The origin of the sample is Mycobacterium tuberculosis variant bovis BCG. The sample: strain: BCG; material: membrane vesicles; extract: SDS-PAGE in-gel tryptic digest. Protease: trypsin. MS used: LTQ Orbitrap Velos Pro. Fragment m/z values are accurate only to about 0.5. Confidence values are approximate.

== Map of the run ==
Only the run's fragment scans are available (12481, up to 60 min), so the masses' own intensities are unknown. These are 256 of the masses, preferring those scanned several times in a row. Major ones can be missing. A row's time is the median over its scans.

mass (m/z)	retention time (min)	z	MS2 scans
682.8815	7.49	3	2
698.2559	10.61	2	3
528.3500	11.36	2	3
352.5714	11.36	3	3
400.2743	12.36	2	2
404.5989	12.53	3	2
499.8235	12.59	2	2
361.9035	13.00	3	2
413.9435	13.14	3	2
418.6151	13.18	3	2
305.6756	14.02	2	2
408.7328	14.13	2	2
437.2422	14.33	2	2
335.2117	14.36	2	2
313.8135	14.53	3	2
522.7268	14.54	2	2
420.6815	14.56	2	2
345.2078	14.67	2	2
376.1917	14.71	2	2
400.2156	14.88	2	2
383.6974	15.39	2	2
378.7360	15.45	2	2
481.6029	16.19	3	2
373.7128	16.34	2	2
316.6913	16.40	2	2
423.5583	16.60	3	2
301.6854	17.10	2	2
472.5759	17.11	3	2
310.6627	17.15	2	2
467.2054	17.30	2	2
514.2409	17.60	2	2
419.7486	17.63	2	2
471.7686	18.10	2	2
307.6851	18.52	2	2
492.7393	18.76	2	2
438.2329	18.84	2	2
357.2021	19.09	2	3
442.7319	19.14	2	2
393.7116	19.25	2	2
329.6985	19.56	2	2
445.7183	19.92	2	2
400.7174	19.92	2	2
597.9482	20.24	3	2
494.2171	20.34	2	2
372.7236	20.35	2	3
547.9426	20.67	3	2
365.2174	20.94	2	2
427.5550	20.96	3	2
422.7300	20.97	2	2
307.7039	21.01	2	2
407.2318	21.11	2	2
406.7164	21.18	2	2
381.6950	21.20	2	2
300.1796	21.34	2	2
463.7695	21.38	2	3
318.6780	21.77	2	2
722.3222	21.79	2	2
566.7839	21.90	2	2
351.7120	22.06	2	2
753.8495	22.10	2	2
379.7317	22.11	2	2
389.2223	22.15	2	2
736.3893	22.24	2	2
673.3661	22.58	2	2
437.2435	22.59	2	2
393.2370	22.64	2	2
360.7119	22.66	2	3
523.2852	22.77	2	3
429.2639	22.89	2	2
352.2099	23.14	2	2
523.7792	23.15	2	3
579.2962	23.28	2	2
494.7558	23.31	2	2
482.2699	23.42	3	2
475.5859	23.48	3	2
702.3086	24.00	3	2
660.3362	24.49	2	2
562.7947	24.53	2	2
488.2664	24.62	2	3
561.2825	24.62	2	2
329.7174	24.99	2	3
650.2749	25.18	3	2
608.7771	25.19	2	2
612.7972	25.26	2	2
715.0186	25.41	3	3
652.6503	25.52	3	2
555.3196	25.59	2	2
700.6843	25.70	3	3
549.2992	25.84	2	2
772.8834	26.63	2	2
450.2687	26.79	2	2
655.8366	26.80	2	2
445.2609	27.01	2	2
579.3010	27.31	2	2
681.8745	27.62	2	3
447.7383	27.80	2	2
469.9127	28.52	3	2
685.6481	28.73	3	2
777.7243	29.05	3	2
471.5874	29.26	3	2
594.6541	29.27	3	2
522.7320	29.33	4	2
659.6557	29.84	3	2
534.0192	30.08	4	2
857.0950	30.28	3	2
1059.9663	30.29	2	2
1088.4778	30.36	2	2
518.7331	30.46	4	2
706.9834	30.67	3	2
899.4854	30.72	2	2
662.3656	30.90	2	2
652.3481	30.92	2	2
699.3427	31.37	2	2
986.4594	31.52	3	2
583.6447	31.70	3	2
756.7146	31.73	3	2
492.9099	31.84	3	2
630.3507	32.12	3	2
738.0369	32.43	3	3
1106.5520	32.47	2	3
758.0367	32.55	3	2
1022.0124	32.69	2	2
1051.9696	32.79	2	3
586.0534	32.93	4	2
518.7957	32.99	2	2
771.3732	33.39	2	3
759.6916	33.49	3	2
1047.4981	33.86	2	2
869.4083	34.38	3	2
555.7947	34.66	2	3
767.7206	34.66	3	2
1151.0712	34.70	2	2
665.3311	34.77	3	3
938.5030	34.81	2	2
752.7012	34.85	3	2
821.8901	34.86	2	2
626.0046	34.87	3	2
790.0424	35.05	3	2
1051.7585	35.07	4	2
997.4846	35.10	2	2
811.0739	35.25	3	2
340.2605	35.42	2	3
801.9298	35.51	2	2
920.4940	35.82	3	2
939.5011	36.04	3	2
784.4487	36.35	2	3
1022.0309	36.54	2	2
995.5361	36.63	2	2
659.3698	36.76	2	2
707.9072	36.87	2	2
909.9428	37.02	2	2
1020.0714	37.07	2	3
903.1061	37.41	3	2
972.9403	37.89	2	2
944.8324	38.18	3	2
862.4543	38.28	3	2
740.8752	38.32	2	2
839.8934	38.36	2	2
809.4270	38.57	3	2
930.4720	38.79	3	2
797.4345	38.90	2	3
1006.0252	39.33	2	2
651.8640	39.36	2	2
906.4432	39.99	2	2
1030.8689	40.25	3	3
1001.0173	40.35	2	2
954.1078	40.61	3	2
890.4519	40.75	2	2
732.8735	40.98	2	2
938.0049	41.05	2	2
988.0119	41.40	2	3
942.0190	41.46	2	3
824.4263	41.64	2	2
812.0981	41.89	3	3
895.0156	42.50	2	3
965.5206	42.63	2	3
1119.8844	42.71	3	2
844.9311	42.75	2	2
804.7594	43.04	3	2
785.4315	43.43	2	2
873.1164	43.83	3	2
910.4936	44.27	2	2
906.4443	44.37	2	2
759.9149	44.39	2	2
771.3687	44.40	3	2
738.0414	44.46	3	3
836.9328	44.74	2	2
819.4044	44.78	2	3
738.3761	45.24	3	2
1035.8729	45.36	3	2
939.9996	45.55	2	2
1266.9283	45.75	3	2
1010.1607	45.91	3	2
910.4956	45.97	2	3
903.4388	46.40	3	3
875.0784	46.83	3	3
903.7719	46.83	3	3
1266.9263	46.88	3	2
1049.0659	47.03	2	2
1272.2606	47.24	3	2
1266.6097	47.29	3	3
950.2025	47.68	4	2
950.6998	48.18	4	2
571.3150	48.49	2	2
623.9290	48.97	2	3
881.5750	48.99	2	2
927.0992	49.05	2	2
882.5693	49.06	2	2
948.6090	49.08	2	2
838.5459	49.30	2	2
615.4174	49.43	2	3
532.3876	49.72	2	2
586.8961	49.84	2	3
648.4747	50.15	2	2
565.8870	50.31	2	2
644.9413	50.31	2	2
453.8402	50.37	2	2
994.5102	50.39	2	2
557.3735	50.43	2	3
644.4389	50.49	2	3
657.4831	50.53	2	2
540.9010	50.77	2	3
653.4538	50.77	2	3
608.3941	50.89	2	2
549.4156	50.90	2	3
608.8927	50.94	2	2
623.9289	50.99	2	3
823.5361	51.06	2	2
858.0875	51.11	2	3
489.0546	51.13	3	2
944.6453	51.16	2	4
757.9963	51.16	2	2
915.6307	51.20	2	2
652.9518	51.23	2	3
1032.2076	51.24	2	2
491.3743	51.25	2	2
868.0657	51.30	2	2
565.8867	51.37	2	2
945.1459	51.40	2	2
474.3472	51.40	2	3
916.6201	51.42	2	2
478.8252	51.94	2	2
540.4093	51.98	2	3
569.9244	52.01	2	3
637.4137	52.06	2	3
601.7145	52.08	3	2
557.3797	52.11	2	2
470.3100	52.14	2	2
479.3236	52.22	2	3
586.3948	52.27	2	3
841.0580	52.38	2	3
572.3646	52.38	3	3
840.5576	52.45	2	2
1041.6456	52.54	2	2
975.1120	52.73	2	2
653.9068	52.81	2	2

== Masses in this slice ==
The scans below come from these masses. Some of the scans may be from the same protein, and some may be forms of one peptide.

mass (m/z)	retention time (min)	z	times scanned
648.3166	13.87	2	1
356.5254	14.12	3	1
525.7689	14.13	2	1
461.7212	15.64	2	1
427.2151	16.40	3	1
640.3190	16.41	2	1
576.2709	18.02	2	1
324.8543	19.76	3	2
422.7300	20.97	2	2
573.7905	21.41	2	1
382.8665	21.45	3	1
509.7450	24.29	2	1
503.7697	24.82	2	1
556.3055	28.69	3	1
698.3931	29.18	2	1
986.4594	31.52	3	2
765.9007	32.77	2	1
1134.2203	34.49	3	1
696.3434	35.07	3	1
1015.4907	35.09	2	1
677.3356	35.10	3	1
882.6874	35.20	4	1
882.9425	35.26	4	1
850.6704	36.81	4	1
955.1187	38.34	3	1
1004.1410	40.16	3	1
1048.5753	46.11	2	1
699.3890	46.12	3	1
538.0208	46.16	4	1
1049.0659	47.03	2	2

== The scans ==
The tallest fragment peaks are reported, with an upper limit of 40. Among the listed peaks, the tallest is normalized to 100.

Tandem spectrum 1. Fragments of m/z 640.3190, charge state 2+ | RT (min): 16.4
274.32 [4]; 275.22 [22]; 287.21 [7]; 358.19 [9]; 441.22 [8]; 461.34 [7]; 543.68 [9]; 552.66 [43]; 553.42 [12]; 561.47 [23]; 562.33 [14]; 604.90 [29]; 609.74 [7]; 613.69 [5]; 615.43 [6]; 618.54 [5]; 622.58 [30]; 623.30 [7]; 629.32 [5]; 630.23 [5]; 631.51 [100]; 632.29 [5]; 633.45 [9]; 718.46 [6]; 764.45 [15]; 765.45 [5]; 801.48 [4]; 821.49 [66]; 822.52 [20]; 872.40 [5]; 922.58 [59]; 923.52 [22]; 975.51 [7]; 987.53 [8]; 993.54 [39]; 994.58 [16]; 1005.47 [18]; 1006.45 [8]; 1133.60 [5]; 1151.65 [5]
Annotation: 275.22 (y2); 461.34 (y4); 562.33 (y5); 633.45 (y6); 764.45 (y7); 821.49 (y8); 922.58 (y9); 993.54 (y10); 561.47 (y11++); 604.90 (y12++); 287.21 (b3); 358.19 (b4); 718.46 (b8); 1005.47 (b11); 1133.60 (b12); 615.43 (y6-H2O); 975.51 (y10-H2O); 441.22 (b5-H2O); 629.32 (b7-H2O); 630.23 (b7-NH3); 801.48 (b9-H2O); 872.40 (b10-H2O); 987.53 (b11-H2O); 631.51 (parent-H2O++); 765.45 (y7 M+1); 822.52 (y8 M+1); 923.52 (y9 M+1); 994.58 (y10 M+1); 1006.45 (b11 M+1)
Candidates, best first:
1. ASQATGMATADKK | 99%

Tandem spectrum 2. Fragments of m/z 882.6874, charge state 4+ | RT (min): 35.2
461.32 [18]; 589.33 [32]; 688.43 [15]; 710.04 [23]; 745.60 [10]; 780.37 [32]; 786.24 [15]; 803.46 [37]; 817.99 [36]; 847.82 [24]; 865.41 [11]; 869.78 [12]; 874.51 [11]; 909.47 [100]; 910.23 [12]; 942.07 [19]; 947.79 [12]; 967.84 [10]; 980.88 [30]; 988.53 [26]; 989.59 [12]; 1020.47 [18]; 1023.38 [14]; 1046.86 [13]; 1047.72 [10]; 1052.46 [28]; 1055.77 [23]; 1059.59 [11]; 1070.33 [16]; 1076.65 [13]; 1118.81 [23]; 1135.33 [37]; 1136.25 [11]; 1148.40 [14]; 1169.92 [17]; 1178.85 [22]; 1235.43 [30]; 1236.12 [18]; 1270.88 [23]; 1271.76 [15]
Annotation: 461.32 (y4); 589.33 (y5); 688.43 (y6); 803.46 (y7); 874.51 (y8); 988.53 (y9); 1059.59 (y10); 869.78 (y17++); 1020.47 (y20++); 1055.77 (y21++); 1148.40 (y23++); 710.04 (b14++); 745.60 (b15++); 1135.33 (b23++); 1178.85 (b24++); 1235.43 (b25++); 1270.88 (b26++); 847.82 (b26+++); 909.47 (b28+++); 947.79 (b29+++); 980.88 (b30+++); 1023.38 (b31+++); 1052.46 (b32+++); 1118.81 (b34+++); 989.59 (y9 M+1)
Candidates, best first:
1. KSSNPTEAIAYANAASTLAAHAQSLANADVQSAQR | 90%

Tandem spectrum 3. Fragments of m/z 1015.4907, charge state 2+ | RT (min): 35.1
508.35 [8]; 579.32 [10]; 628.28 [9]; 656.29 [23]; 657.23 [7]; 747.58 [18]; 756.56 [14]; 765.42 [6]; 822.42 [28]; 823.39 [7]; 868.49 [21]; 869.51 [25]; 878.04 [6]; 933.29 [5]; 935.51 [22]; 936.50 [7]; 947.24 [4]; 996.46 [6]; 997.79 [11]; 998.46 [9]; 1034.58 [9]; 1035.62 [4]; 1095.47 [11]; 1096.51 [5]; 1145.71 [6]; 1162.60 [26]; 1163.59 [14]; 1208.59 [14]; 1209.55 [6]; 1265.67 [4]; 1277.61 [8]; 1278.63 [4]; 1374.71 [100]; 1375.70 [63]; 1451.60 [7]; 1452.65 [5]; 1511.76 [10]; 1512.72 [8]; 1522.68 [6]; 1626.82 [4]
Annotation: 508.35 (y4); 579.32 (y5); 765.42 (y6); 822.42 (y7); 935.51 (y8); 1034.58 (y9); 1162.60 (y10); 1277.61 (y11); 1374.71 (y12); 1511.76 (y13); 756.56 (y13++); 1626.82 (y14); 878.04 (y15++); 656.29 (b5); 868.49 (b7); 996.46 (b8); 1095.47 (b9); 1208.59 (b10); 1265.67 (b11); 1451.60 (b12); 1522.68 (b13); 1145.71 (y10-NH3); 747.58 (y13-H2O++); 628.28 (a5); 657.23 (b5 M+1); 823.39 (y7 M+1); 936.50 (y8 M+1); 1035.62 (y9 M+1); 1096.51 (b9 M+1); 1163.59 (y10 M+1); 1209.55 (b10 M+1); 1278.63 (y11 M+1); 1375.70 (y12 M+1); 1452.65 (b12 M+1); 1512.72 (y13 M+1)
Candidates, best first:
1. FQQDHPDQVLGWAGYLR | 90%

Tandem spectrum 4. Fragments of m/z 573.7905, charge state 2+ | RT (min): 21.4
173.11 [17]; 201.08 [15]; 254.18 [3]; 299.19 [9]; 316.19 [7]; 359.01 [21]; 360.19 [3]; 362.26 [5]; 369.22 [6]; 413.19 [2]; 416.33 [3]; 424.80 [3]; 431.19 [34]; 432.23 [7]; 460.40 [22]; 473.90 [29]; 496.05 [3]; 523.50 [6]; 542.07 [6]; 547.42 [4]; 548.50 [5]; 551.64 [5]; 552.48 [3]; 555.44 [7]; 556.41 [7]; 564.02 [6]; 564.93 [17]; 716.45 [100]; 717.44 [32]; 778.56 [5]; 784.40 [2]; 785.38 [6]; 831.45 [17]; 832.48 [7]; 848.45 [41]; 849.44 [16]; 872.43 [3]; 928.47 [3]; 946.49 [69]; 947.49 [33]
Annotation: 362.26 (y3); 716.45 (y6); 359.01 (y6++); 831.45 (y7); 416.33 (y7++); 946.49 (y8); 473.90 (y8++); 523.50 (y9++); 201.08 (b2); 316.19 (b3); 431.19 (b4); 785.38 (b7); 872.43 (b8); 928.47 (y8-H2O); 299.19 (b3-NH3); 413.19 (b4-H2O); 173.11 (a2); 564.93 (parent-H2O++); 432.23 (b4 M+1); 717.44 (y6 M+1); 832.48 (y7 M+1); 947.49 (y8 M+1)
Candidates, best first:
1. TVDDPAWSKK | 99%

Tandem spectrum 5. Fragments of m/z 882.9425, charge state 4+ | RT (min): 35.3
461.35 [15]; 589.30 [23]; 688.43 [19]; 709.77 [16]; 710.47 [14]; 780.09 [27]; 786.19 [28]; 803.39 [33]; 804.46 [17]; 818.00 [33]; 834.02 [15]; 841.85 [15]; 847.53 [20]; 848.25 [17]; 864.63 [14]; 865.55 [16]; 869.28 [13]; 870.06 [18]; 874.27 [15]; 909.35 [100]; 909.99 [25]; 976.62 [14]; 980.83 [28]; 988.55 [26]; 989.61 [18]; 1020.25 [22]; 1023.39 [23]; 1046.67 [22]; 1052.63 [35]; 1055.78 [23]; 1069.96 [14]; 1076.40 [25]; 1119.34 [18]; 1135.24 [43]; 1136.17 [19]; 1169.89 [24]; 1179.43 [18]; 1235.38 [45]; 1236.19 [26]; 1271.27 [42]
Annotation: 461.35 (y4); 589.30 (y5); 688.43 (y6); 803.39 (y7); 874.27 (y8); 988.55 (y9); 834.02 (y16++); 869.28 (y17++); 976.62 (y19++); 1020.25 (y20++); 1055.78 (y21++); 1135.24 (b23++); 1235.38 (b25++); 909.35 (b28+++); 980.83 (b30+++); 1023.39 (b31+++); 1052.63 (b32+++); 804.46 (y7 M+1); 989.61 (y9 M+1)
Candidates, best first:
1. KSSNPTEAIAYANAASTLAAHAQSLANADVQSAQR at M+1 | 60%
2. KSSN(deam)PTEAIAYANAASTLAAHAQSLANADVQSAQR | 15%
3. KSSNPTEAIAYAN(deam)AASTLAAHAQSLANADVQSAQR | 10%

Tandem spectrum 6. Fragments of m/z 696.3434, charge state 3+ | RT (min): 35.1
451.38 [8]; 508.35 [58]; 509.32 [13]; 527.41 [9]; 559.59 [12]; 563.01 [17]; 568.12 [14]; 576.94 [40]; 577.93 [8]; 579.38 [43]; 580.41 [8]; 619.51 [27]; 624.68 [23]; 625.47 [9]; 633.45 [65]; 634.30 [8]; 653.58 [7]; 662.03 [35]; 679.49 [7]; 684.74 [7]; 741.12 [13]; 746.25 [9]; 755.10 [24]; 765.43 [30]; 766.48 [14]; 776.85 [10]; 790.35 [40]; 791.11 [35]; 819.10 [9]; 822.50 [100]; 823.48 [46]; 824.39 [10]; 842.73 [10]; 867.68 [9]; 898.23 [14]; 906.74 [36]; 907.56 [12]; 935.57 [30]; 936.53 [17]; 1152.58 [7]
Against scan 3, the neutral mass is about 57.04 Da heavier. Recurring here: scan 3's y4, y5, y6, y7 and y8. Shifted by that mass, divided by the ion's charge: scan 3's b9 to 1152.58, y15++ to 906.74.
Annotation: 451.38 (y3); 508.35 (y4); 579.38 (y5); 765.43 (y6); 822.50 (y7); 935.57 (y8); 842.73 (y14++); 906.74 (y15++); 527.41 (b8++); 1152.58 (b9); 576.94 (b9++); 633.45 (b10++); 662.03 (b11++); 755.10 (b12++); 790.35 (b13++); 819.10 (b14++); 509.32 (y4 M+1); 580.41 (y5 M+1); 766.48 (y6 M+1); 823.48 (y7 M+1); 936.53 (y8 M+1)
Candidates, best first:
1. FQQDH(cam)PDQVLGWAGYLR | 50%
2. (cam)-FQQDHPDQVLGWAGYLR | 10%
3. FQQD(cam)HPDQVLGWAGYLR | 5%
4. FQQDHPD(cam)QVLGWAGYLR | 5%
The doubt is over which residue is modified.

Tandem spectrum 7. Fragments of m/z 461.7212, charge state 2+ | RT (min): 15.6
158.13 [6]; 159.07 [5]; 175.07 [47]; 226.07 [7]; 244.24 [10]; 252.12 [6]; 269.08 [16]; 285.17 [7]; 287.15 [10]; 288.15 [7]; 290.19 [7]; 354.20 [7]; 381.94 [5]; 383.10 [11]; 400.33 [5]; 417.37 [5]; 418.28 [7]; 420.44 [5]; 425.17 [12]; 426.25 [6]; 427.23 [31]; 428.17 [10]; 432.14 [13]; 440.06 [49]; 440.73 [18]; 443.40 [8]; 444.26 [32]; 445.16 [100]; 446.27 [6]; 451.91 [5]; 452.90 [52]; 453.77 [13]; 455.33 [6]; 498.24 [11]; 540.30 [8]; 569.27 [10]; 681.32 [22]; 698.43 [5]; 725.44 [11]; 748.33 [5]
Annotation: 175.07 (y1); 290.19 (y2); 427.23 (y3); 498.24 (y4); 569.27 (y5); 285.17 (y5++); 698.43 (y6); 354.20 (b3); 425.17 (b4); 748.33 (b7); 158.13 (y1-NH3); 681.32 (y6-NH3); 452.90 (parent-H2O++); 428.17 (y3 M+1)
Candidates, best first:
1. (pyro)-QLEAAHDR | 99%

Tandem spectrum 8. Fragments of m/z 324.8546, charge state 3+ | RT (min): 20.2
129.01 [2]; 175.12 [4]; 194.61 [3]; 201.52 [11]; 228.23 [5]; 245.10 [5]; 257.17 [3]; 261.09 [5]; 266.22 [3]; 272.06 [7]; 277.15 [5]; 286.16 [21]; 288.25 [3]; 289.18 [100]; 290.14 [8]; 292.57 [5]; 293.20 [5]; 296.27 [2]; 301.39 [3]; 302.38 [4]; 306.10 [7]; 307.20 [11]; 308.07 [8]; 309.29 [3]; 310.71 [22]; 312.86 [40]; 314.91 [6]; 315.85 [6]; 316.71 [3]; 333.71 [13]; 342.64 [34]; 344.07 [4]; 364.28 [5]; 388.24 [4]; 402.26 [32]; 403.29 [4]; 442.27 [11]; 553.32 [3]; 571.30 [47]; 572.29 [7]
Annotation: 175.12 (y1); 289.18 (y2); 402.26 (y3); 201.52 (y3++); 266.22 (y4++); 228.23 (b2); 442.27 (b4); 571.30 (b5); 286.16 (b5++); 342.64 (b6++); 553.32 (b5-H2O); 333.71 (b6-H2O++); 403.29 (y3 M+1); 572.29 (b5 M+1)
Candidates, best first:
1. KVVDELNR | 98%

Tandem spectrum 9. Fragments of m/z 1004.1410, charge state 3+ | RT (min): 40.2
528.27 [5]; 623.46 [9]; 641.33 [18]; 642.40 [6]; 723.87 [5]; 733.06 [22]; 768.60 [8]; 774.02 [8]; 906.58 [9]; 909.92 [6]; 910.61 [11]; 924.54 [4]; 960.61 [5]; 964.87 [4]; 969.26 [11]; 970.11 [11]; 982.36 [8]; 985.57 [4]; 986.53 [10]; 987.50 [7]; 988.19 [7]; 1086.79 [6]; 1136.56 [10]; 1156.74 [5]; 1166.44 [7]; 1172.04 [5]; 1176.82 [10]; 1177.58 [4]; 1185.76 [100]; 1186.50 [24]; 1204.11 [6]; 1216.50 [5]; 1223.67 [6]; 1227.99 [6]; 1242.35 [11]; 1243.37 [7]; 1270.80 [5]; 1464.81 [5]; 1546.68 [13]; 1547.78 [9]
Annotation: 924.54 (y10); 1136.56 (y12); 1223.67 (y13); 1464.81 (y16); 733.06 (y16++); 768.60 (y17++); 969.26 (y22++); 1086.79 (y24++); 1185.76 (y26++); 1242.35 (y27++); 528.27 (b6); 641.33 (b7); 1546.68 (b17); 774.02 (b17++); 986.53 (b22++); 906.58 (y10-H2O); 723.87 (y16-H2O++); 960.61 (y22-H2O++); 1176.82 (y26-H2O++); 623.46 (b7-H2O); 642.40 (b7 M+1); 1547.78 (b17 M+1)
Candidates, best first:
1. GGLGGWIPTSFGGSSNAPGSSPDGGFLGGGGRF | 90%

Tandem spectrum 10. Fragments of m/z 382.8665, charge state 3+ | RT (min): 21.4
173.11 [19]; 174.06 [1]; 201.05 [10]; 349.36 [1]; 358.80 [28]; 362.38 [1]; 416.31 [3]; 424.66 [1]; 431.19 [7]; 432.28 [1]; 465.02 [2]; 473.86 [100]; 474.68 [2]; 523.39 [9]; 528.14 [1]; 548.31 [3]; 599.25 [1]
Same neutral mass as scan 4, in a different charge state and at about the same time. Shared peaks include that scan's b2, b4, y6++, y7++, y8++ and y9++.
Annotation: 548.31 (y4); 358.80 (y6++); 416.31 (y7++); 473.86 (y8++); 523.39 (y9++); 201.05 (b2); 431.19 (b4); 599.25 (b6); 173.11 (a2); 432.28 (b4 M+1)
Candidates, best first:
1. TVDDPAWSKK | 99%

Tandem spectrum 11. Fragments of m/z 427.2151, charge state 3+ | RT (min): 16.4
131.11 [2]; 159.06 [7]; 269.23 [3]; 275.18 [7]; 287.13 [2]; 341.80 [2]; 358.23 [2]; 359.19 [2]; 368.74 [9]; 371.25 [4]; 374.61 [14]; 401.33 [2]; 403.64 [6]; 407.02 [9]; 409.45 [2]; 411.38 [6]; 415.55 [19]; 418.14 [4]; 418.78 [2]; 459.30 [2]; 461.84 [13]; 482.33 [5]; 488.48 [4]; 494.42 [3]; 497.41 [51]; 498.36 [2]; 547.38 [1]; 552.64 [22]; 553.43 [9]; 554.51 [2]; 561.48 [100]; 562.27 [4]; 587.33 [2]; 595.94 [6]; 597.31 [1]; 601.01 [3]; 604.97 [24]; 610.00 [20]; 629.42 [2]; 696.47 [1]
The same neutral mass as scan 1, in a different charge state and at about the same time. Shared peaks include scan 1's b3, b4, y2, y11++ and y12++.
Annotation: 275.18 (y2); 411.38 (y8++); 461.84 (y9++); 497.41 (y10++); 561.48 (y11++); 374.61 (y11+++); 604.97 (y12++); 159.06 (b2); 287.13 (b3); 358.23 (b4); 368.74 (y11-H2O+++); 401.33 (b9-H2O++); 131.11 (a2); 552.64 (y11-H2O++ or y11-NH3++)
Candidates, best first:
1. ASQATGMATADKK | 99%

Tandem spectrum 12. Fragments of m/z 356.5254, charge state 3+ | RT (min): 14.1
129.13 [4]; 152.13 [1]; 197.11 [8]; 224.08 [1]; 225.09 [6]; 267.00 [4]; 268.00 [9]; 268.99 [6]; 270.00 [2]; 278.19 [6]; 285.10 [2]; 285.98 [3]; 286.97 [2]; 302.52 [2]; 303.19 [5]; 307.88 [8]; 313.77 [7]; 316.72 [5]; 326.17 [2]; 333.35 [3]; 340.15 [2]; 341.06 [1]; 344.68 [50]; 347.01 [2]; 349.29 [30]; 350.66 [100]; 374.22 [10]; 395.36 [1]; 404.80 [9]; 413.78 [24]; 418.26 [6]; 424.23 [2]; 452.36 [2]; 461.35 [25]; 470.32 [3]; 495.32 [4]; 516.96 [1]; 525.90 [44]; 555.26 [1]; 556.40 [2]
Annotation: 303.19 (y2); 418.26 (y3); 278.19 (y4++); 313.77 (y5++); 349.29 (y6++); 413.78 (y7++); 470.32 (y8++); 129.13 (y1-H2O); 404.80 (y7-H2O++); 225.09 (b2-NH3); 495.32 (b5-H2O); 374.22 (b7-H2O++); 461.35 (b8++ or y8-H2O++); 350.66 (parent-H2O+++)
Candidates, best first:
1. QLEAAHDRK | 99%

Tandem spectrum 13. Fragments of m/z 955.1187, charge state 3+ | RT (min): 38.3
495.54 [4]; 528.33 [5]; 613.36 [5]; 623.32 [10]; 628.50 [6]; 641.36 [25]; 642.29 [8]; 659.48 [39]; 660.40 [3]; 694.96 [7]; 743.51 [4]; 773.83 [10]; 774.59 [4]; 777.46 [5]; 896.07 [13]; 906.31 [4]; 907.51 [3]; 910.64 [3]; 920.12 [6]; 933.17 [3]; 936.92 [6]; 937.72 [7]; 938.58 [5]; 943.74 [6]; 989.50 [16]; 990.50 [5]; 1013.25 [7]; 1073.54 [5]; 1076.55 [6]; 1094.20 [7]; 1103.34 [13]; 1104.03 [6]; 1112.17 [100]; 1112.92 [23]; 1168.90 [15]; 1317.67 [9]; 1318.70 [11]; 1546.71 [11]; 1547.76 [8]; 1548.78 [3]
Compared with scan 9, this peptide measures about 147.07 Da lighter. Recurring here: scan 9's b6, b7, b17 and b17++. Shifted by that mass, divided by the ion's charge: scan 9's y10 to 777.46 (y9 here), y12 to 989.50 (y11 here), y13 to 1076.55 (y12 here), y16 to 1317.67 (y15 here), y16++ to 659.48 (y15++ here).
Annotation: 777.46 (y9); 989.50 (y11); 1076.55 (y12); 1317.67 (y15); 659.48 (y15++); 694.96 (y16++); 896.07 (y21++); 1013.25 (y23++); 1112.17 (y25++); 1168.90 (y26++); 1318.70 (y29++); 528.33 (b6); 641.36 (b7); 1073.54 (b11); 1546.71 (b17); 773.83 (b17++); 623.32 (b7-H2O); 613.36 (a7); 1103.34 (y25-H2O++ or y25-NH3++); 642.29 (b7 M+1); 990.50 (y11 M+1); 1547.76 (b17 M+1)
Candidates, best first:
1. GGLGGWIPTSFGGSSNAPGSSPDGGFLGGGGR | 90%

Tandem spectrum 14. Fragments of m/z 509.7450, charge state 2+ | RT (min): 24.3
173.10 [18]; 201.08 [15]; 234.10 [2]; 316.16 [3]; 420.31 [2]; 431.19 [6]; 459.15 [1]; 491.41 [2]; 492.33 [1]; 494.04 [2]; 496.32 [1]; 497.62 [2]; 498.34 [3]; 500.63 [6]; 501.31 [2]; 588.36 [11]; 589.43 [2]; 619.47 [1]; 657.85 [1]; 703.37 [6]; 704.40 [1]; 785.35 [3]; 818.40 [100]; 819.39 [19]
Compared with scan 4, this peptide measures about 128.09 Da lighter. The peaks in common include that scan's b2, b3, b4 and b7. Shifted by that mass: scan 4's y3 to 234.10 (y2 here), y6 to 588.36 (y5 here), y7 to 703.37 (y6 here), y8 to 818.40 (y7 here).
Annotation: 234.10 (y2); 588.36 (y5); 703.37 (y6); 818.40 (y7); 201.08 (b2); 316.16 (b3); 431.19 (b4); 785.35 (b7); 173.10 (a2); 500.63 (parent-H2O++); 589.43 (y5 M+1); 704.40 (y6 M+1); 819.39 (y7 M+1)
Candidates, best first:
1. TVDDPAWSK | 99%

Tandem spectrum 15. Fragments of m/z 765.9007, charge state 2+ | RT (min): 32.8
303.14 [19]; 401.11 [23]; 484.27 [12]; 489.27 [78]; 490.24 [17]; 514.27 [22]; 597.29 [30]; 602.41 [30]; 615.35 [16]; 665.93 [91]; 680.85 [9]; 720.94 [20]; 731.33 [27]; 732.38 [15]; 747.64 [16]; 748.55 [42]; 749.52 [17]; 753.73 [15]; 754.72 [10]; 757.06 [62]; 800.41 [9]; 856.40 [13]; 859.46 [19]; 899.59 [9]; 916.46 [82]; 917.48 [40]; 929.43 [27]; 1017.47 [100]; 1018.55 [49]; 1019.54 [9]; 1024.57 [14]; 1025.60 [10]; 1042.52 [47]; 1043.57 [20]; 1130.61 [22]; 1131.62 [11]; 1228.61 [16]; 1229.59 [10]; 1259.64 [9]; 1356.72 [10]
Annotation: 303.14 (y2); 489.27 (y3); 602.41 (y4); 731.33 (y5); 859.46 (y6); 916.46 (y7); 1017.47 (y8); 1130.61 (y9); 401.11 (b4); 514.27 (b5); 615.35 (b6); 800.41 (b8); 929.43 (b9); 1042.52 (b10); 1228.61 (b11); 1356.72 (b12); 597.29 (b6-H2O); 1024.57 (b10-H2O); 757.06 (parent-H2O++); 490.24 (y3 M+1); 732.38 (y5 M+1); 917.48 (y7 M+1); 1018.55 (y8 M+1); 1025.60 (b10-H2O M+1); 1043.57 (b10 M+1); 1131.62 (y9 M+1); 1229.59 (b11 M+1)
Candidates, best first:
1. ITDALTGQELWQR | 99%

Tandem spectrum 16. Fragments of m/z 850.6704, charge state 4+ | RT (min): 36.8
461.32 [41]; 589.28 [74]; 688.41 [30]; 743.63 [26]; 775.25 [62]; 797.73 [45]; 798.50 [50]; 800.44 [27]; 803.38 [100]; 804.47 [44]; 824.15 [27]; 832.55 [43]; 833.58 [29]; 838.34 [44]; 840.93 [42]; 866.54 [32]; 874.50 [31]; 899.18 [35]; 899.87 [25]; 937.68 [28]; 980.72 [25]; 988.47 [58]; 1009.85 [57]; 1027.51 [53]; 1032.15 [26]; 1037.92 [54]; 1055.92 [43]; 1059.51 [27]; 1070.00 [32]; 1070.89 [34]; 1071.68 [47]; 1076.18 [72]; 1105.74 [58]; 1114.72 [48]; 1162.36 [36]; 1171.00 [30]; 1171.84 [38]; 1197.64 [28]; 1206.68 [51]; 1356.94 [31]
Relative to scan 2, the neutral mass is about 128.07 Da lighter. Recurring here: scan 2's y4, y5, y6, y7, y8, y9, y10 and y21++. Shifted by that mass, divided by the ion's charge: that scan's b23++ to 1070.89 (b22++ here), b24++ to 1114.72 (b23++ here), b25++ to 1171.00 (b24++ here), b26++ to 1206.68 (b25++ here).
Annotation: 461.32 (y4); 589.28 (y5); 688.41 (y6); 803.38 (y7); 874.50 (y8); 988.47 (y9); 1059.51 (y10); 798.50 (y15++); 1055.92 (y21++); 1037.92 (y31+++); 1076.18 (y32+++); 800.44 (b8); 1070.89 (b22++); 1114.72 (b23++); 1171.00 (b24++); 1206.68 (b25++); 1197.64 (b25-H2O++); 1032.15 (y31-H2O+++ or y31-NH3+++); 1356.94 (b28++ or y27++); 804.47 (y7 M+1)
Candidates, best first:
1. SSNPTEAIAYANAASTLAAHAQSLANADVQSAQR | 90%

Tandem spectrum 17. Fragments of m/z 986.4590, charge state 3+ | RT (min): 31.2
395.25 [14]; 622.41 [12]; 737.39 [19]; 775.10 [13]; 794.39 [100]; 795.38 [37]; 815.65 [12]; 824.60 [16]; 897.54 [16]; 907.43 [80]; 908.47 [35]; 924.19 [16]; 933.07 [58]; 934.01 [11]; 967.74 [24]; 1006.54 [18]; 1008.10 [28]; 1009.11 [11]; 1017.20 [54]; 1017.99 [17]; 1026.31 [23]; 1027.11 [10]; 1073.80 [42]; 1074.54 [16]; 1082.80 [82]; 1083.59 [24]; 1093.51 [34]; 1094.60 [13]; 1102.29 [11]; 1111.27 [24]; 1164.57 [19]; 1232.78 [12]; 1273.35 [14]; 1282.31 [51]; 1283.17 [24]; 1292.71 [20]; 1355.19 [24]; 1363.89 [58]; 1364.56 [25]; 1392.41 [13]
Annotation: 395.25 (y3); 622.41 (y5); 737.39 (y6); 794.39 (y7); 907.43 (y8); 1006.54 (y9); 1093.51 (y10); 1164.57 (y11); 1292.71 (y12); 897.54 (b16++); 933.07 (b17++); 1026.31 (b19++); 1082.80 (b20++); 1111.27 (b21++); 1232.78 (b23++); 1282.31 (b24++); 1363.89 (b25++); 1392.41 (b26++); 824.60 (b15-H2O++); 1017.20 (b19-H2O++); 1073.80 (b20-H2O++); 795.38 (y7 M+1); 908.47 (y8 M+1); 1094.60 (y10 M+1)
Candidates, best first:
1. HVTQSGFYDD(cam)GSQSVQASVLGDQVYGR | 25%
2. (cam)-HVTQSGFYDDGSQSVQASVLGDQVYGR | 5%
The doubt is over which residue is modified.

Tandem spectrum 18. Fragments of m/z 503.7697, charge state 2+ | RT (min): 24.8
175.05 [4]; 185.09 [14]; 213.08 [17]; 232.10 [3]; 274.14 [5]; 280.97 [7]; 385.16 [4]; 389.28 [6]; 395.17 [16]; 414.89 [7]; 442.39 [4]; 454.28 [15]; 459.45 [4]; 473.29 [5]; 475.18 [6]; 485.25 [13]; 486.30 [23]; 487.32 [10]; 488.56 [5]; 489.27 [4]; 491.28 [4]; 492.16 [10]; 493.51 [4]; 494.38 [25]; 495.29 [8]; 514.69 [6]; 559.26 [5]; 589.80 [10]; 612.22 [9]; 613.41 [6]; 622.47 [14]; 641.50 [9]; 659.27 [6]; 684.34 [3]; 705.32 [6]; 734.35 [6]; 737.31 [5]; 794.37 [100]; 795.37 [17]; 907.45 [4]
Annotation: 175.05 (y1); 232.10 (y2); 395.17 (y3); 494.38 (y4); 622.47 (y5); 737.31 (y6); 794.37 (y7); 907.45 (y8); 454.28 (y8++); 213.08 (b2); 385.16 (b4); 612.22 (b6); 185.09 (a2); 485.25 (a5); 795.37 (y7 M+1)
Candidates, best first:
1. VLGDQVYGR | 99%

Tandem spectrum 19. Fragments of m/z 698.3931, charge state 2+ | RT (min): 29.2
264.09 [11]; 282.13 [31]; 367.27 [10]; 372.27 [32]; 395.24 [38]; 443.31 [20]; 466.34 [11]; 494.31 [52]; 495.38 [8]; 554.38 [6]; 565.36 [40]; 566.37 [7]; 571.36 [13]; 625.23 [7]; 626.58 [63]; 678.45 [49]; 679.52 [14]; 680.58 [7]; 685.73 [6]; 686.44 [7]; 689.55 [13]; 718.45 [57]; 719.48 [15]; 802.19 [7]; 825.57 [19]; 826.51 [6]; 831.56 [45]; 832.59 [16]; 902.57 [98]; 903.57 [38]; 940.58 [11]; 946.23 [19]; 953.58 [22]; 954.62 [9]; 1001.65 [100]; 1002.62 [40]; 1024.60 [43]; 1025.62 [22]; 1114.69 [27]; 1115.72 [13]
Annotation: 372.27 (y4); 443.31 (y5); 571.36 (y6); 718.45 (y7); 831.56 (y8); 902.57 (y9); 1001.65 (y10); 1114.69 (y11); 626.58 (y12++); 282.13 (b3); 395.24 (b4); 494.31 (b5); 565.36 (b6); 678.45 (b7); 825.57 (b8); 953.58 (b9); 1024.60 (b10); 554.38 (y6-NH3); 264.09 (b3-H2O); 367.27 (a4); 466.34 (a5); 689.55 (parent-H2O++); 495.38 (b5 M+1); 566.37 (b6 M+1); 679.52 (b7 M+1); 719.48 (y7 M+1); 826.51 (b8 M+1); 832.59 (y8 M+1); 903.57 (y9 M+1); 954.62 (b9 M+1); 1002.62 (y10 M+1); 1025.62 (b10 M+1); 1115.72 (y11 M+1)
Candidates, best first:
1. SGHIVAIFQAPAGK | 99%

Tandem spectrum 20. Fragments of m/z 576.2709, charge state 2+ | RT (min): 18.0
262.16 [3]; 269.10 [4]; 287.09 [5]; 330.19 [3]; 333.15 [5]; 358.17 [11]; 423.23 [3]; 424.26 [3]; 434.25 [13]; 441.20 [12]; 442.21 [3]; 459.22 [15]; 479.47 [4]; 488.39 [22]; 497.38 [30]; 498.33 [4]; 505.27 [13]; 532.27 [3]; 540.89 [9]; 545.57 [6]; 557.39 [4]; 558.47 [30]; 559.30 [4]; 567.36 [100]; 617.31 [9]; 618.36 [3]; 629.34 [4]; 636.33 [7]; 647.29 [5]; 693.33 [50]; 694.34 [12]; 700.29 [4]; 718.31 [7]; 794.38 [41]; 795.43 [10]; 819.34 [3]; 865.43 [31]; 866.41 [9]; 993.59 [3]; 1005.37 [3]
Against scan 1, the neutral mass is about 128.10 Da lighter. Shared peaks include scan 1's b3, b4, b8 and b11. Shifted by that mass: scan 1's y4 to 333.15 (y3 here), y5 to 434.25 (y4 here), y6 to 505.27 (y5 here), y7 to 636.33 (y6 here), y8 to 693.33 (y7 here).
Annotation: 262.16 (y2); 333.15 (y3); 434.25 (y4); 505.27 (y5); 636.33 (y6); 693.33 (y7); 794.38 (y8); 865.43 (y9); 993.59 (y10); 497.38 (y10++); 540.89 (y11++); 287.09 (b3); 358.17 (b4); 459.22 (b5); 647.29 (b7); 718.31 (b8); 819.34 (b9); 1005.37 (b11); 269.10 (b3-H2O); 441.20 (b5-H2O); 629.34 (b7-H2O); 700.29 (b8-H2O); 330.19 (a4); 567.36 (parent-H2O++); 694.34 (y7 M+1); 795.43 (y8 M+1); 866.41 (y9 M+1)
Candidates, best first:
1. ASQATGMATADK | 99%

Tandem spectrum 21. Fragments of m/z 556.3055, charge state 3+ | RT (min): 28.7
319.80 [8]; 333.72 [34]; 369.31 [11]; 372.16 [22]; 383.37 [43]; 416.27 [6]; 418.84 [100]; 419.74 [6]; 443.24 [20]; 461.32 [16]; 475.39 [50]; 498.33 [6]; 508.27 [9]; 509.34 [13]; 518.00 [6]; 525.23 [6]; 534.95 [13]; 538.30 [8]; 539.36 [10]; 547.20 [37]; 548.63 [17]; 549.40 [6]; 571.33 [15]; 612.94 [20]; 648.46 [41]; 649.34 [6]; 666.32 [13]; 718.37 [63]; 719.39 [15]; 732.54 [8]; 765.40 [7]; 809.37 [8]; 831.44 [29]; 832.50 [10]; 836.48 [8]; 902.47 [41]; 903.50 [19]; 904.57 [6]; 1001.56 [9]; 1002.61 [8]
Compared with scan 19, the neutral mass is about 271.12 Da heavier. The peaks in common include that scan's y4, y5, y6, y7, y8, y9 and y10. Moved by the same mass: that scan's b4 to 666.32 (b6 here), b5 to 765.40 (b7 here), b6 to 836.48 (b8 here).
Annotation: 372.16 (y4); 443.24 (y5); 571.33 (y6); 718.37 (y7); 831.44 (y8); 902.47 (y9); 1001.56 (y10); 518.00 (y15+++); 666.32 (b6); 333.72 (b6++); 765.40 (b7); 383.37 (b7++); 836.48 (b8); 418.84 (b8++); 475.39 (b9++); 548.63 (b10++); 612.94 (b11++); 648.46 (b12++); 732.54 (b14++); 525.23 (a5); 719.39 (y7 M+1); 832.50 (y8 M+1); 903.50 (y9 M+1)
Candidates, best first:
1. DRSGHIVAIFQAPAGK | 99%

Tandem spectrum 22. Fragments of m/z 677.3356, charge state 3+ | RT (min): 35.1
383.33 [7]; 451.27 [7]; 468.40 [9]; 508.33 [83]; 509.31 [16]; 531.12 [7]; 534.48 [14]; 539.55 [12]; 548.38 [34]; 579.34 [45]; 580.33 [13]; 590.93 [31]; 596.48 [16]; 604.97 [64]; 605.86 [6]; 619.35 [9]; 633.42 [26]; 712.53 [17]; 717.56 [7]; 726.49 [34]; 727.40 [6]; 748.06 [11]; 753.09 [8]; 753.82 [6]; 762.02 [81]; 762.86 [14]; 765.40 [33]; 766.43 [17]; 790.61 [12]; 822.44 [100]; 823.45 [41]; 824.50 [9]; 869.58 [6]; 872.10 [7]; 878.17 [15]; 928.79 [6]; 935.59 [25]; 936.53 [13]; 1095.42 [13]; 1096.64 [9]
Same neutral mass as scan 3, at another charge and at about the same time. Recurring here: that scan's b9, y4, y5, y6, y7, y8 and y15++.
Annotation: 451.27 (y3); 508.33 (y4); 579.34 (y5); 765.40 (y6); 383.33 (y6++); 822.44 (y7); 935.59 (y8); 468.40 (y8++); 878.17 (y15++); 1095.42 (b9); 548.38 (b9++); 604.97 (b10++); 633.42 (b11++); 726.49 (b12++); 762.02 (b13++); 790.61 (b14++); 872.10 (b15++); 928.79 (b16++); 717.56 (b12-H2O++); 753.09 (b13-H2O++); 509.31 (y4 M+1); 580.33 (y5 M+1); 766.43 (y6 M+1); 823.45 (y7 M+1); 936.53 (y8 M+1)
Candidates, best first:
1. FQQDHPDQVLGWAGYLR | 99%

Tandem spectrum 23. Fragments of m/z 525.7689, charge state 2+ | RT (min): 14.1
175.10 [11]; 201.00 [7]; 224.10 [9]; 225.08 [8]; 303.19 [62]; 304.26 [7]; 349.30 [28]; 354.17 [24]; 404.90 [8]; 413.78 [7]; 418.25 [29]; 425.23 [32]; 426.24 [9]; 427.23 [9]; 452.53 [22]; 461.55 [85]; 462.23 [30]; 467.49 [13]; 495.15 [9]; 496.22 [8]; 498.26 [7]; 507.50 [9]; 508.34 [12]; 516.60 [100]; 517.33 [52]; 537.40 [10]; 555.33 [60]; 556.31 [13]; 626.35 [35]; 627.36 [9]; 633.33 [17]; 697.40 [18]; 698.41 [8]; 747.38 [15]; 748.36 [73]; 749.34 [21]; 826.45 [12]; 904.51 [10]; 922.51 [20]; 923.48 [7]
Against scan 12, this peptide measures about 17.03 Da lighter. The peaks in common include that scan's y2, y3, y6++ and y7++.
Annotation: 303.19 (y2); 418.25 (y3); 555.33 (y4); 626.35 (y5); 697.40 (y6); 349.30 (y6++); 826.45 (y7); 413.78 (y7++); 354.17 (b3); 425.23 (b4); 633.33 (b6); 748.36 (b7); 904.51 (b8); 537.40 (y4-H2O); 404.90 (y7-H2O++); 922.51 (y8-NH3); 516.60 (parent-H2O++); 426.24 (b4 M+1); 556.31 (y4 M+1); 627.36 (y5 M+1); 698.41 (y6 M+1); 749.34 (b7 M+1); 923.48 (y8-NH3 M+1)
Candidates, best first:
1. (pyro)-QLEAAHDRK | 99%

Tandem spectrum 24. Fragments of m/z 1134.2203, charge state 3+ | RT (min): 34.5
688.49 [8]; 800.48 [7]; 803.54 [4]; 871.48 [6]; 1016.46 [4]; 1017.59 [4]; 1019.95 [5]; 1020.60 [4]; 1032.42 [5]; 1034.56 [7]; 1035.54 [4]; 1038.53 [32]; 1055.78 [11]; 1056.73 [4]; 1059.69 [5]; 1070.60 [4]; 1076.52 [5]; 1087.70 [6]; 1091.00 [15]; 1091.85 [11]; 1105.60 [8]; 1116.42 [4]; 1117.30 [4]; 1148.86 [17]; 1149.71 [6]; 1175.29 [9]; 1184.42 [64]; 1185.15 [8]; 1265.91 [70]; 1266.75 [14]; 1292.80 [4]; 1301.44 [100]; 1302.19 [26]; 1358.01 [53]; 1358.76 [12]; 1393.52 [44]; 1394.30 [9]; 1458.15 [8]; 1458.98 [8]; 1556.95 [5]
Relative to scan 16, the neutral mass is about 0.99 Da heavier. Recurring here: scan 16's b8, y6, y7, y10 and y21++.
Annotation: 688.49 (y6); 803.54 (y7); 1059.69 (y10); 1019.95 (y20++); 1055.78 (y21++); 1091.00 (y22++); 1148.86 (y23++); 1184.42 (y24++); 1265.91 (y25++); 1301.44 (y26++); 1358.01 (y27++); 1393.52 (y28++); 1458.15 (y29++); 1556.95 (y31++); 1038.53 (y31+++); 800.48 (b8); 871.48 (b9); 1034.56 (b10); 1105.60 (b11); 1175.29 (y24-H2O++); 1016.46 (b10-H2O); 1017.59 (b10-NH3); 1035.54 (b10 M+1)
Candidates, best first:
1. SSNPTEAIAYAN(deam)AASTLAAHAQSLANADVQSAQR | 80%

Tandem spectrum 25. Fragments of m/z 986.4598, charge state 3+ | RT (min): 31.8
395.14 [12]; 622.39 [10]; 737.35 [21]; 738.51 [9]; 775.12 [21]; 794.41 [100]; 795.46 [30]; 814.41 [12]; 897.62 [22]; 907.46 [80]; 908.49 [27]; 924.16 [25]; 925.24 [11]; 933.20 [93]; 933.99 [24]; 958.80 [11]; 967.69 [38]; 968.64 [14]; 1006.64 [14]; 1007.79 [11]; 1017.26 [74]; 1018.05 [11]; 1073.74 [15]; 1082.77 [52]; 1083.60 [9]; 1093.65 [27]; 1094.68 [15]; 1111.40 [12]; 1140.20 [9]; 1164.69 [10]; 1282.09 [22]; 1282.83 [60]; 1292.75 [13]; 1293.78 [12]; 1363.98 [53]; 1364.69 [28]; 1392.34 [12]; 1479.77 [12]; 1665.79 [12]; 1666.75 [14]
Annotation: 622.39 (y5); 737.35 (y6); 794.41 (y7); 907.46 (y8); 1006.64 (y9); 1093.65 (y10); 1164.69 (y11); 1292.75 (y12); 814.41 (b7); 1479.77 (b13); 1665.79 (b15); 897.62 (b16++); 933.20 (b17++); 1082.77 (b20++); 1111.40 (b21++); 1363.98 (b25++); 1392.34 (b26++); 775.12 (b14-H2O++); 924.16 (b17-H2O++); 967.69 (b18-H2O++); 1017.26 (b19-H2O++); 1073.74 (b20-H2O++); 395.14 (y3 or b3); 1282.09 (y24++ or b24++); 738.51 (y6 M+1); 795.46 (y7 M+1); 908.49 (y8 M+1); 1007.79 (y9 M+1); 1094.68 (y10 M+1); 1293.78 (y12 M+1); 1666.75 (b15 M+1)
Candidates, best first:
1. (cam)-HVTQSGFYDDGSQSVQASVLGDQVYGR | 40%
2. H(cam)VTQSGFYDDGSQSVQASVLGDQVYGR | 10%
3. HVTQSGFYDD(cam)GSQSVQASVLGDQVYGR | 5%
The doubt is over which residue is modified.

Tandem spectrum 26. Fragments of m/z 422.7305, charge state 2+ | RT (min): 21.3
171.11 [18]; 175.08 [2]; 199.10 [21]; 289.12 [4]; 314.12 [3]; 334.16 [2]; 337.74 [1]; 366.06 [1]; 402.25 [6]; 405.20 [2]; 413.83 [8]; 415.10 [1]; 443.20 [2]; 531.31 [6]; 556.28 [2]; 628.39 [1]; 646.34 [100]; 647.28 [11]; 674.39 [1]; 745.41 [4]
Compared with scan 8, the neutral mass is about 128.10 Da lighter. Shared peaks include scan 8's y1, y2 and y3. Moved by the same mass: scan 8's b4 to 314.12 (b3 here), b5 to 443.20 (b4 here).
Annotation: 175.08 (y1); 289.12 (y2); 402.25 (y3); 531.31 (y4); 646.34 (y5); 745.41 (y6); 199.10 (b2); 314.12 (b3); 443.20 (b4); 556.28 (b5); 171.11 (a2); 413.83 (parent-H2O++); 647.28 (y5 M+1)
Candidates, best first:
1. VVDELNR | 99%

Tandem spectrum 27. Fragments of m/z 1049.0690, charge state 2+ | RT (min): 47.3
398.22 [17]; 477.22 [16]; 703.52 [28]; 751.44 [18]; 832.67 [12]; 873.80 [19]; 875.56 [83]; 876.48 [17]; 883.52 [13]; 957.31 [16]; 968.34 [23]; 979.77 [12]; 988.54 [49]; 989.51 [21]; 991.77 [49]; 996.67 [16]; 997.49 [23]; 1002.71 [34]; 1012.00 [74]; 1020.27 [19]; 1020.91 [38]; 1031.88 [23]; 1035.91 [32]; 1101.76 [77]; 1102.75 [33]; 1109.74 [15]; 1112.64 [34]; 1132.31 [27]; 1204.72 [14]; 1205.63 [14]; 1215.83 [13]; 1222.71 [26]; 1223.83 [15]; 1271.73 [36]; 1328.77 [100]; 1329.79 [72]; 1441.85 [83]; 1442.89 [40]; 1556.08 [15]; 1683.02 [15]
Annotation: 477.22 (y5); 703.52 (y7); 875.56 (y9); 988.54 (y10); 1101.76 (y11); 1271.73 (y13); 1328.77 (y14); 1441.85 (y15); 1683.02 (y18); 1020.91 (y22++); 883.52 (b11); 996.67 (b12); 1109.74 (b13); 1222.71 (b14); 398.22 (b5-NH3); 751.44 (b9-H2O); 1204.72 (b14-H2O); 1205.63 (b14-NH3); 876.48 (y9 M+1); 989.51 (y10 M+1); 1102.75 (y11 M+1); 1223.83 (b14 M+1); 1329.79 (y14 M+1); 1442.89 (y15 M+1)
Candidates, best first:
1. GGN(deam)NAGAILGGIIIGDLLSGGTR | 60%
2. GGNN(deam)AGAILGGIIIGDLLSGGTR | 30%
The doubt is over which residue is modified.

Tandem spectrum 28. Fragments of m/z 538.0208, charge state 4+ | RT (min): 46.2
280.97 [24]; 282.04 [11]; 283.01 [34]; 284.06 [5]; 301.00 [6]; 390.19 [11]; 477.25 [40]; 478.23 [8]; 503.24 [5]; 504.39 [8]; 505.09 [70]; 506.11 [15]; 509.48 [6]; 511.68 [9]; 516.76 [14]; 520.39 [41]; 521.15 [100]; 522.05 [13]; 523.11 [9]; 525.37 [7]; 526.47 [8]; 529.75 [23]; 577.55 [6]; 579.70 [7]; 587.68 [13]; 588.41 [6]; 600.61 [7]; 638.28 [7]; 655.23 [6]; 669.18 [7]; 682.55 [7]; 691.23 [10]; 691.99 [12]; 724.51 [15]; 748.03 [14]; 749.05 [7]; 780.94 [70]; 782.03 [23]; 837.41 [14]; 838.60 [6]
Annotation: 390.19 (y4); 477.25 (y5); 521.15 (y10++); 691.23 (y14++); 748.03 (y15++); 655.23 (b8); 837.41 (b18++); 638.28 (b8-NH3); 478.23 (y5 M+1)
Candidates, best first:
1. GGNNAGAILGGIIIGDLLSGGTR + an iron(III) ion in place of three protons (+52.911 Da) (site open) | 40%

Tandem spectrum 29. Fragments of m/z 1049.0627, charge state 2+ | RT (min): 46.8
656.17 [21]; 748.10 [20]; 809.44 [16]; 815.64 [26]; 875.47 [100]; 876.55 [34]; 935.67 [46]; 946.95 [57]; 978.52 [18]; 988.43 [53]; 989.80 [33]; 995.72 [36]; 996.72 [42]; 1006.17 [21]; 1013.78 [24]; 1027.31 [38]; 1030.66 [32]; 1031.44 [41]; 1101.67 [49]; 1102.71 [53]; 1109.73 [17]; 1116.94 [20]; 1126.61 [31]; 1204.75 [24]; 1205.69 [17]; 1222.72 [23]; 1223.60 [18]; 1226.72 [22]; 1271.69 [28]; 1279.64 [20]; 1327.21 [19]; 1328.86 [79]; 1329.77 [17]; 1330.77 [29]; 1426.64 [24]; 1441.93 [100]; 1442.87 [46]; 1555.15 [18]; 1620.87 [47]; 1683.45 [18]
Annotation: 875.47 (y9); 988.43 (y10); 1101.67 (y11); 1271.69 (y13); 1328.86 (y14); 1441.93 (y15); 1555.15 (y16); 996.72 (b12); 1109.73 (b13); 1222.72 (b14); 1279.64 (b15); 1620.87 (b18); 809.44 (b10-NH3); 978.52 (b12-H2O); 1204.75 (b14-H2O); 656.17 (b8 or y14-H2O++); 876.55 (y9 M+1); 1223.60 (b14 M+1); 1329.77 (y14 M+1); 1442.87 (y15 M+1)
Candidates, best first:
1. GGNN(deam)AGAILGGIIIGDLLSGGTR | 45%
2. GGN(deam)NAGAILGGIIIGDLLSGGTR | 40%
The doubt is over which residue is modified.

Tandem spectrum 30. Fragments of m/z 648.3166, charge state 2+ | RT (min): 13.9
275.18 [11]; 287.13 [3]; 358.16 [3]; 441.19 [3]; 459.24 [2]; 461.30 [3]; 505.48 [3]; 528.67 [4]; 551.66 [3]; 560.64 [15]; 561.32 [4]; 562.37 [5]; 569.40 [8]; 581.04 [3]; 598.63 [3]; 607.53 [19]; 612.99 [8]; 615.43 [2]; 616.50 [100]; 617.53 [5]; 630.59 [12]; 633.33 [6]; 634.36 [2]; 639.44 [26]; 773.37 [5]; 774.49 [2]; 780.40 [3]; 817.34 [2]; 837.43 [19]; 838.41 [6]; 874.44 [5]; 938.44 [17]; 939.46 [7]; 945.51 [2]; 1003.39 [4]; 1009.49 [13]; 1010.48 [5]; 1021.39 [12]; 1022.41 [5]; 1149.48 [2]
Compared with scan 11, this peptide measures about 16.00 Da heavier. Shared peaks include that scan's b3, b4 and y2. Shifted by that mass, divided by the ion's charge: that scan's y10++ to 505.48, y11++ to 569.40, y12++ to 612.99.
Annotation: 275.18 (y2); 461.30 (y4); 562.37 (y5); 633.33 (y6); 780.40 (y7); 837.43 (y8); 938.44 (y9); 1009.49 (y10); 505.48 (y10++); 569.40 (y11++); 612.99 (y12++); 287.13 (b3); 358.16 (b4); 459.24 (b5); 1021.39 (b11); 1149.48 (b12); 615.43 (y6-H2O); 441.19 (b5-H2O); 817.34 (b9-H2O); 1003.39 (b11-H2O); 639.44 (parent-H2O++); 634.36 (y6 M+1); 838.41 (y8 M+1); 939.46 (y9 M+1); 1010.48 (y10 M+1); 1022.41 (b11 M+1)
Candidates, best first:
1. ASQATGM(ox)ATADKK | 99%

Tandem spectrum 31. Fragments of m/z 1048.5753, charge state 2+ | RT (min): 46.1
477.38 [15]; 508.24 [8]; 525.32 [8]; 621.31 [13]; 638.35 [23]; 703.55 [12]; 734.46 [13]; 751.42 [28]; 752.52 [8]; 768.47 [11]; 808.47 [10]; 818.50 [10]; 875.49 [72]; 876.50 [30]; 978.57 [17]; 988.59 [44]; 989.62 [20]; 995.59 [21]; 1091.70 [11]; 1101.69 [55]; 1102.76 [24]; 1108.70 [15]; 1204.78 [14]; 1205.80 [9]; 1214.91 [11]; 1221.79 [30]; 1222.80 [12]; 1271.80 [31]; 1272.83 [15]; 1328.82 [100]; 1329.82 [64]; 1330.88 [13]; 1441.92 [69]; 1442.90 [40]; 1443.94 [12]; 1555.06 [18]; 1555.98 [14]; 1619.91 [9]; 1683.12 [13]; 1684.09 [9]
Annotation: 477.38 (y5); 703.55 (y7); 818.50 (y8); 875.49 (y9); 988.59 (y10); 1101.69 (y11); 1214.91 (y12); 1271.80 (y13); 1328.82 (y14); 1441.92 (y15); 1555.06 (y16); 1683.12 (y18); 768.47 (b9); 995.59 (b12); 1108.70 (b13); 1221.79 (b14); 1619.91 (b18); 525.32 (b7-NH3); 638.35 (b8-NH3); 751.42 (b9-NH3); 808.47 (b10-NH3); 978.57 (b12-NH3); 1091.70 (b13-NH3); 1204.78 (b14-NH3); 752.52 (b9-NH3 M+1); 876.50 (y9 M+1); 989.62 (y10 M+1); 1102.76 (y11 M+1); 1205.80 (b14-NH3 M+1); 1222.80 (b14 M+1); 1272.83 (y13 M+1); 1329.82 (y14 M+1); 1442.90 (y15 M+1); 1555.98 (y16 M+1); 1684.09 (y18 M+1)
Candidates, best first:
1. GGNNAGAILGGIIIGDLLSGGTR | 99%

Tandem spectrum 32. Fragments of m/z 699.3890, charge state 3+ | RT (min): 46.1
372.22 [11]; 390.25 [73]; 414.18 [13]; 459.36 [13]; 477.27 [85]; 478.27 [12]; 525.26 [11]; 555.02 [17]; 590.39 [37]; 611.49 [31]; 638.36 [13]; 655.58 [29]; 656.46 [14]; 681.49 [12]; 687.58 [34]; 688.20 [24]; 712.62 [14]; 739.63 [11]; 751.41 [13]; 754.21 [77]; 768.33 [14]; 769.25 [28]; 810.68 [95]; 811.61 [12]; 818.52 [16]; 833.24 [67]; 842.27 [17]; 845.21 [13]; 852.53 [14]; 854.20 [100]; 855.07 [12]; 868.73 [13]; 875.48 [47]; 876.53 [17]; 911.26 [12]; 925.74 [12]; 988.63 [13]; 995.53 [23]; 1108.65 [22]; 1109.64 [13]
Same neutral mass as scan 31, at another charge and at about the same time. Recurring here: that scan's b9, b12, b13, y5, y8, y9 and y10.
Annotation: 390.25 (y4); 477.27 (y5); 590.39 (y6); 818.52 (y8); 875.48 (y9); 988.63 (y10); 842.27 (y18++); 414.18 (b5); 768.33 (b9); 995.53 (b12); 1108.65 (b13); 555.02 (b13++); 611.49 (b14++); 754.21 (b17++); 810.68 (b18++); 854.20 (b19++); 911.26 (b21++); 372.22 (y4-H2O); 712.62 (y15-H2O++); 868.73 (y19-H2O++); 925.74 (y20-H2O++); 525.26 (b7-NH3); 638.36 (b8-NH3); 751.41 (b9-NH3); 845.21 (b19-H2O++); 478.27 (y5 M+1); 876.53 (y9 M+1); 1109.64 (b13 M+1)
Candidates, best first:
1. GGNNAGAILGGIIIGDLLSGGTR | 90%

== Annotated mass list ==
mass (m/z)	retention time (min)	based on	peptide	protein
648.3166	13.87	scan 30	ASQATGM(ox)ATADKK	mmpL3
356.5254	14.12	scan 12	QLEAAHDRK	Rv2345
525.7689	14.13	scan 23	(pyro)-QLEAAHDRK	Rv2345
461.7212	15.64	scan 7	(pyro)-QLEAAHDR	Rv2345
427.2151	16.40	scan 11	ASQATGMATADKK	mmpL3
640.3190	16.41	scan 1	ASQATGMATADKK	mmpL3
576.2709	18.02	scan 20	ASQATGMATADK	mmpL3
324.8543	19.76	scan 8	KVVDELNR	mmpL3
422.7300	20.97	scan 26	VVDELNR	mmpL3
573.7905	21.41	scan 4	TVDDPAWSKK	mmpL3
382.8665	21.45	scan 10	TVDDPAWSKK	mmpL3
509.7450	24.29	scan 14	TVDDPAWSK	mmpL3
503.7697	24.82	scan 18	VLGDQVYGR	mmpL3
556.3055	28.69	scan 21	DRSGHIVAIFQAPAGK	mmpL3
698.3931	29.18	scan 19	SGHIVAIFQAPAGK	mmpL3
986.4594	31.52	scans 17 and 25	(cam)-HVTQSGFYDDGSQSVQASVLGDQVYGR (only a guess)	mmpL3, if the peptide is right
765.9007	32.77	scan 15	ITDALTGQELWQR	Rv3627c
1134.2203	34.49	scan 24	SSNPTEAIAYAN(deam)AASTLAAHAQSLANADVQSAQR (uncertain)	Rv2345, if the peptide is right
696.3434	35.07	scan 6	FQQDH(cam)PDQVLGWAGYLR (uncertain)	mmpL3, if the peptide is right
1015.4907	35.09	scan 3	FQQDHPDQVLGWAGYLR	mmpL3
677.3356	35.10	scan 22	FQQDHPDQVLGWAGYLR	mmpL3
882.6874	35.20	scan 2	KSSNPTEAIAYANAASTLAAHAQSLANADVQSAQR	Rv2345
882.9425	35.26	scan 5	KSSNPTEAIAYANAASTLAAHAQSLANADVQSAQR at M+1 (modification uncertain)	Rv2345
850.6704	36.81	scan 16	SSNPTEAIAYANAASTLAAHAQSLANADVQSAQR	Rv2345
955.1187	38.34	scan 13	GGLGGWIPTSFGGSSNAPGSSPDGGFLGGGGR	Rv2345
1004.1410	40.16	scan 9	GGLGGWIPTSFGGSSNAPGSSPDGGFLGGGGRF	Rv2345
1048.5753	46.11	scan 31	GGNNAGAILGGIIIGDLLSGGTR	Rv2345
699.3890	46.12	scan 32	GGNNAGAILGGIIIGDLLSGGTR	Rv2345
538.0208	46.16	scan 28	GGNNAGAILGGIIIGDLLSGGTR plus an iron(III) ion in place of three protons (+52.911 Da), site not determined (only a guess)	Rv2345, if the peptide is right
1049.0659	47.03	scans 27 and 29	GGN(deam)NAGAILGGIIIGDLLSGGTR (site uncertain)	Rv2345

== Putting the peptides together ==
- Scans 1, 3, 4, 8, 10, 11, 14, 18, 19, 20, 21, 22, 26 and 30: 10 peptides of Trehalose monomycolate exporter MmpL3 (mmpL3, P9WJV5). These scans cover residues 55-126 of its 944 residues. Scans 6, 17 and 25 may belong here too.
- Scans 2, 5, 7, 9, 12, 13, 16, 23, 27, 29, 31 and 32: 7 peptides of UPF0603 protein Rv2345 (Rv2345, P9WFJ5). These scans cover residues 557-599 and 605-660 of its 660 residues. Scans 24 and 28 may belong here too.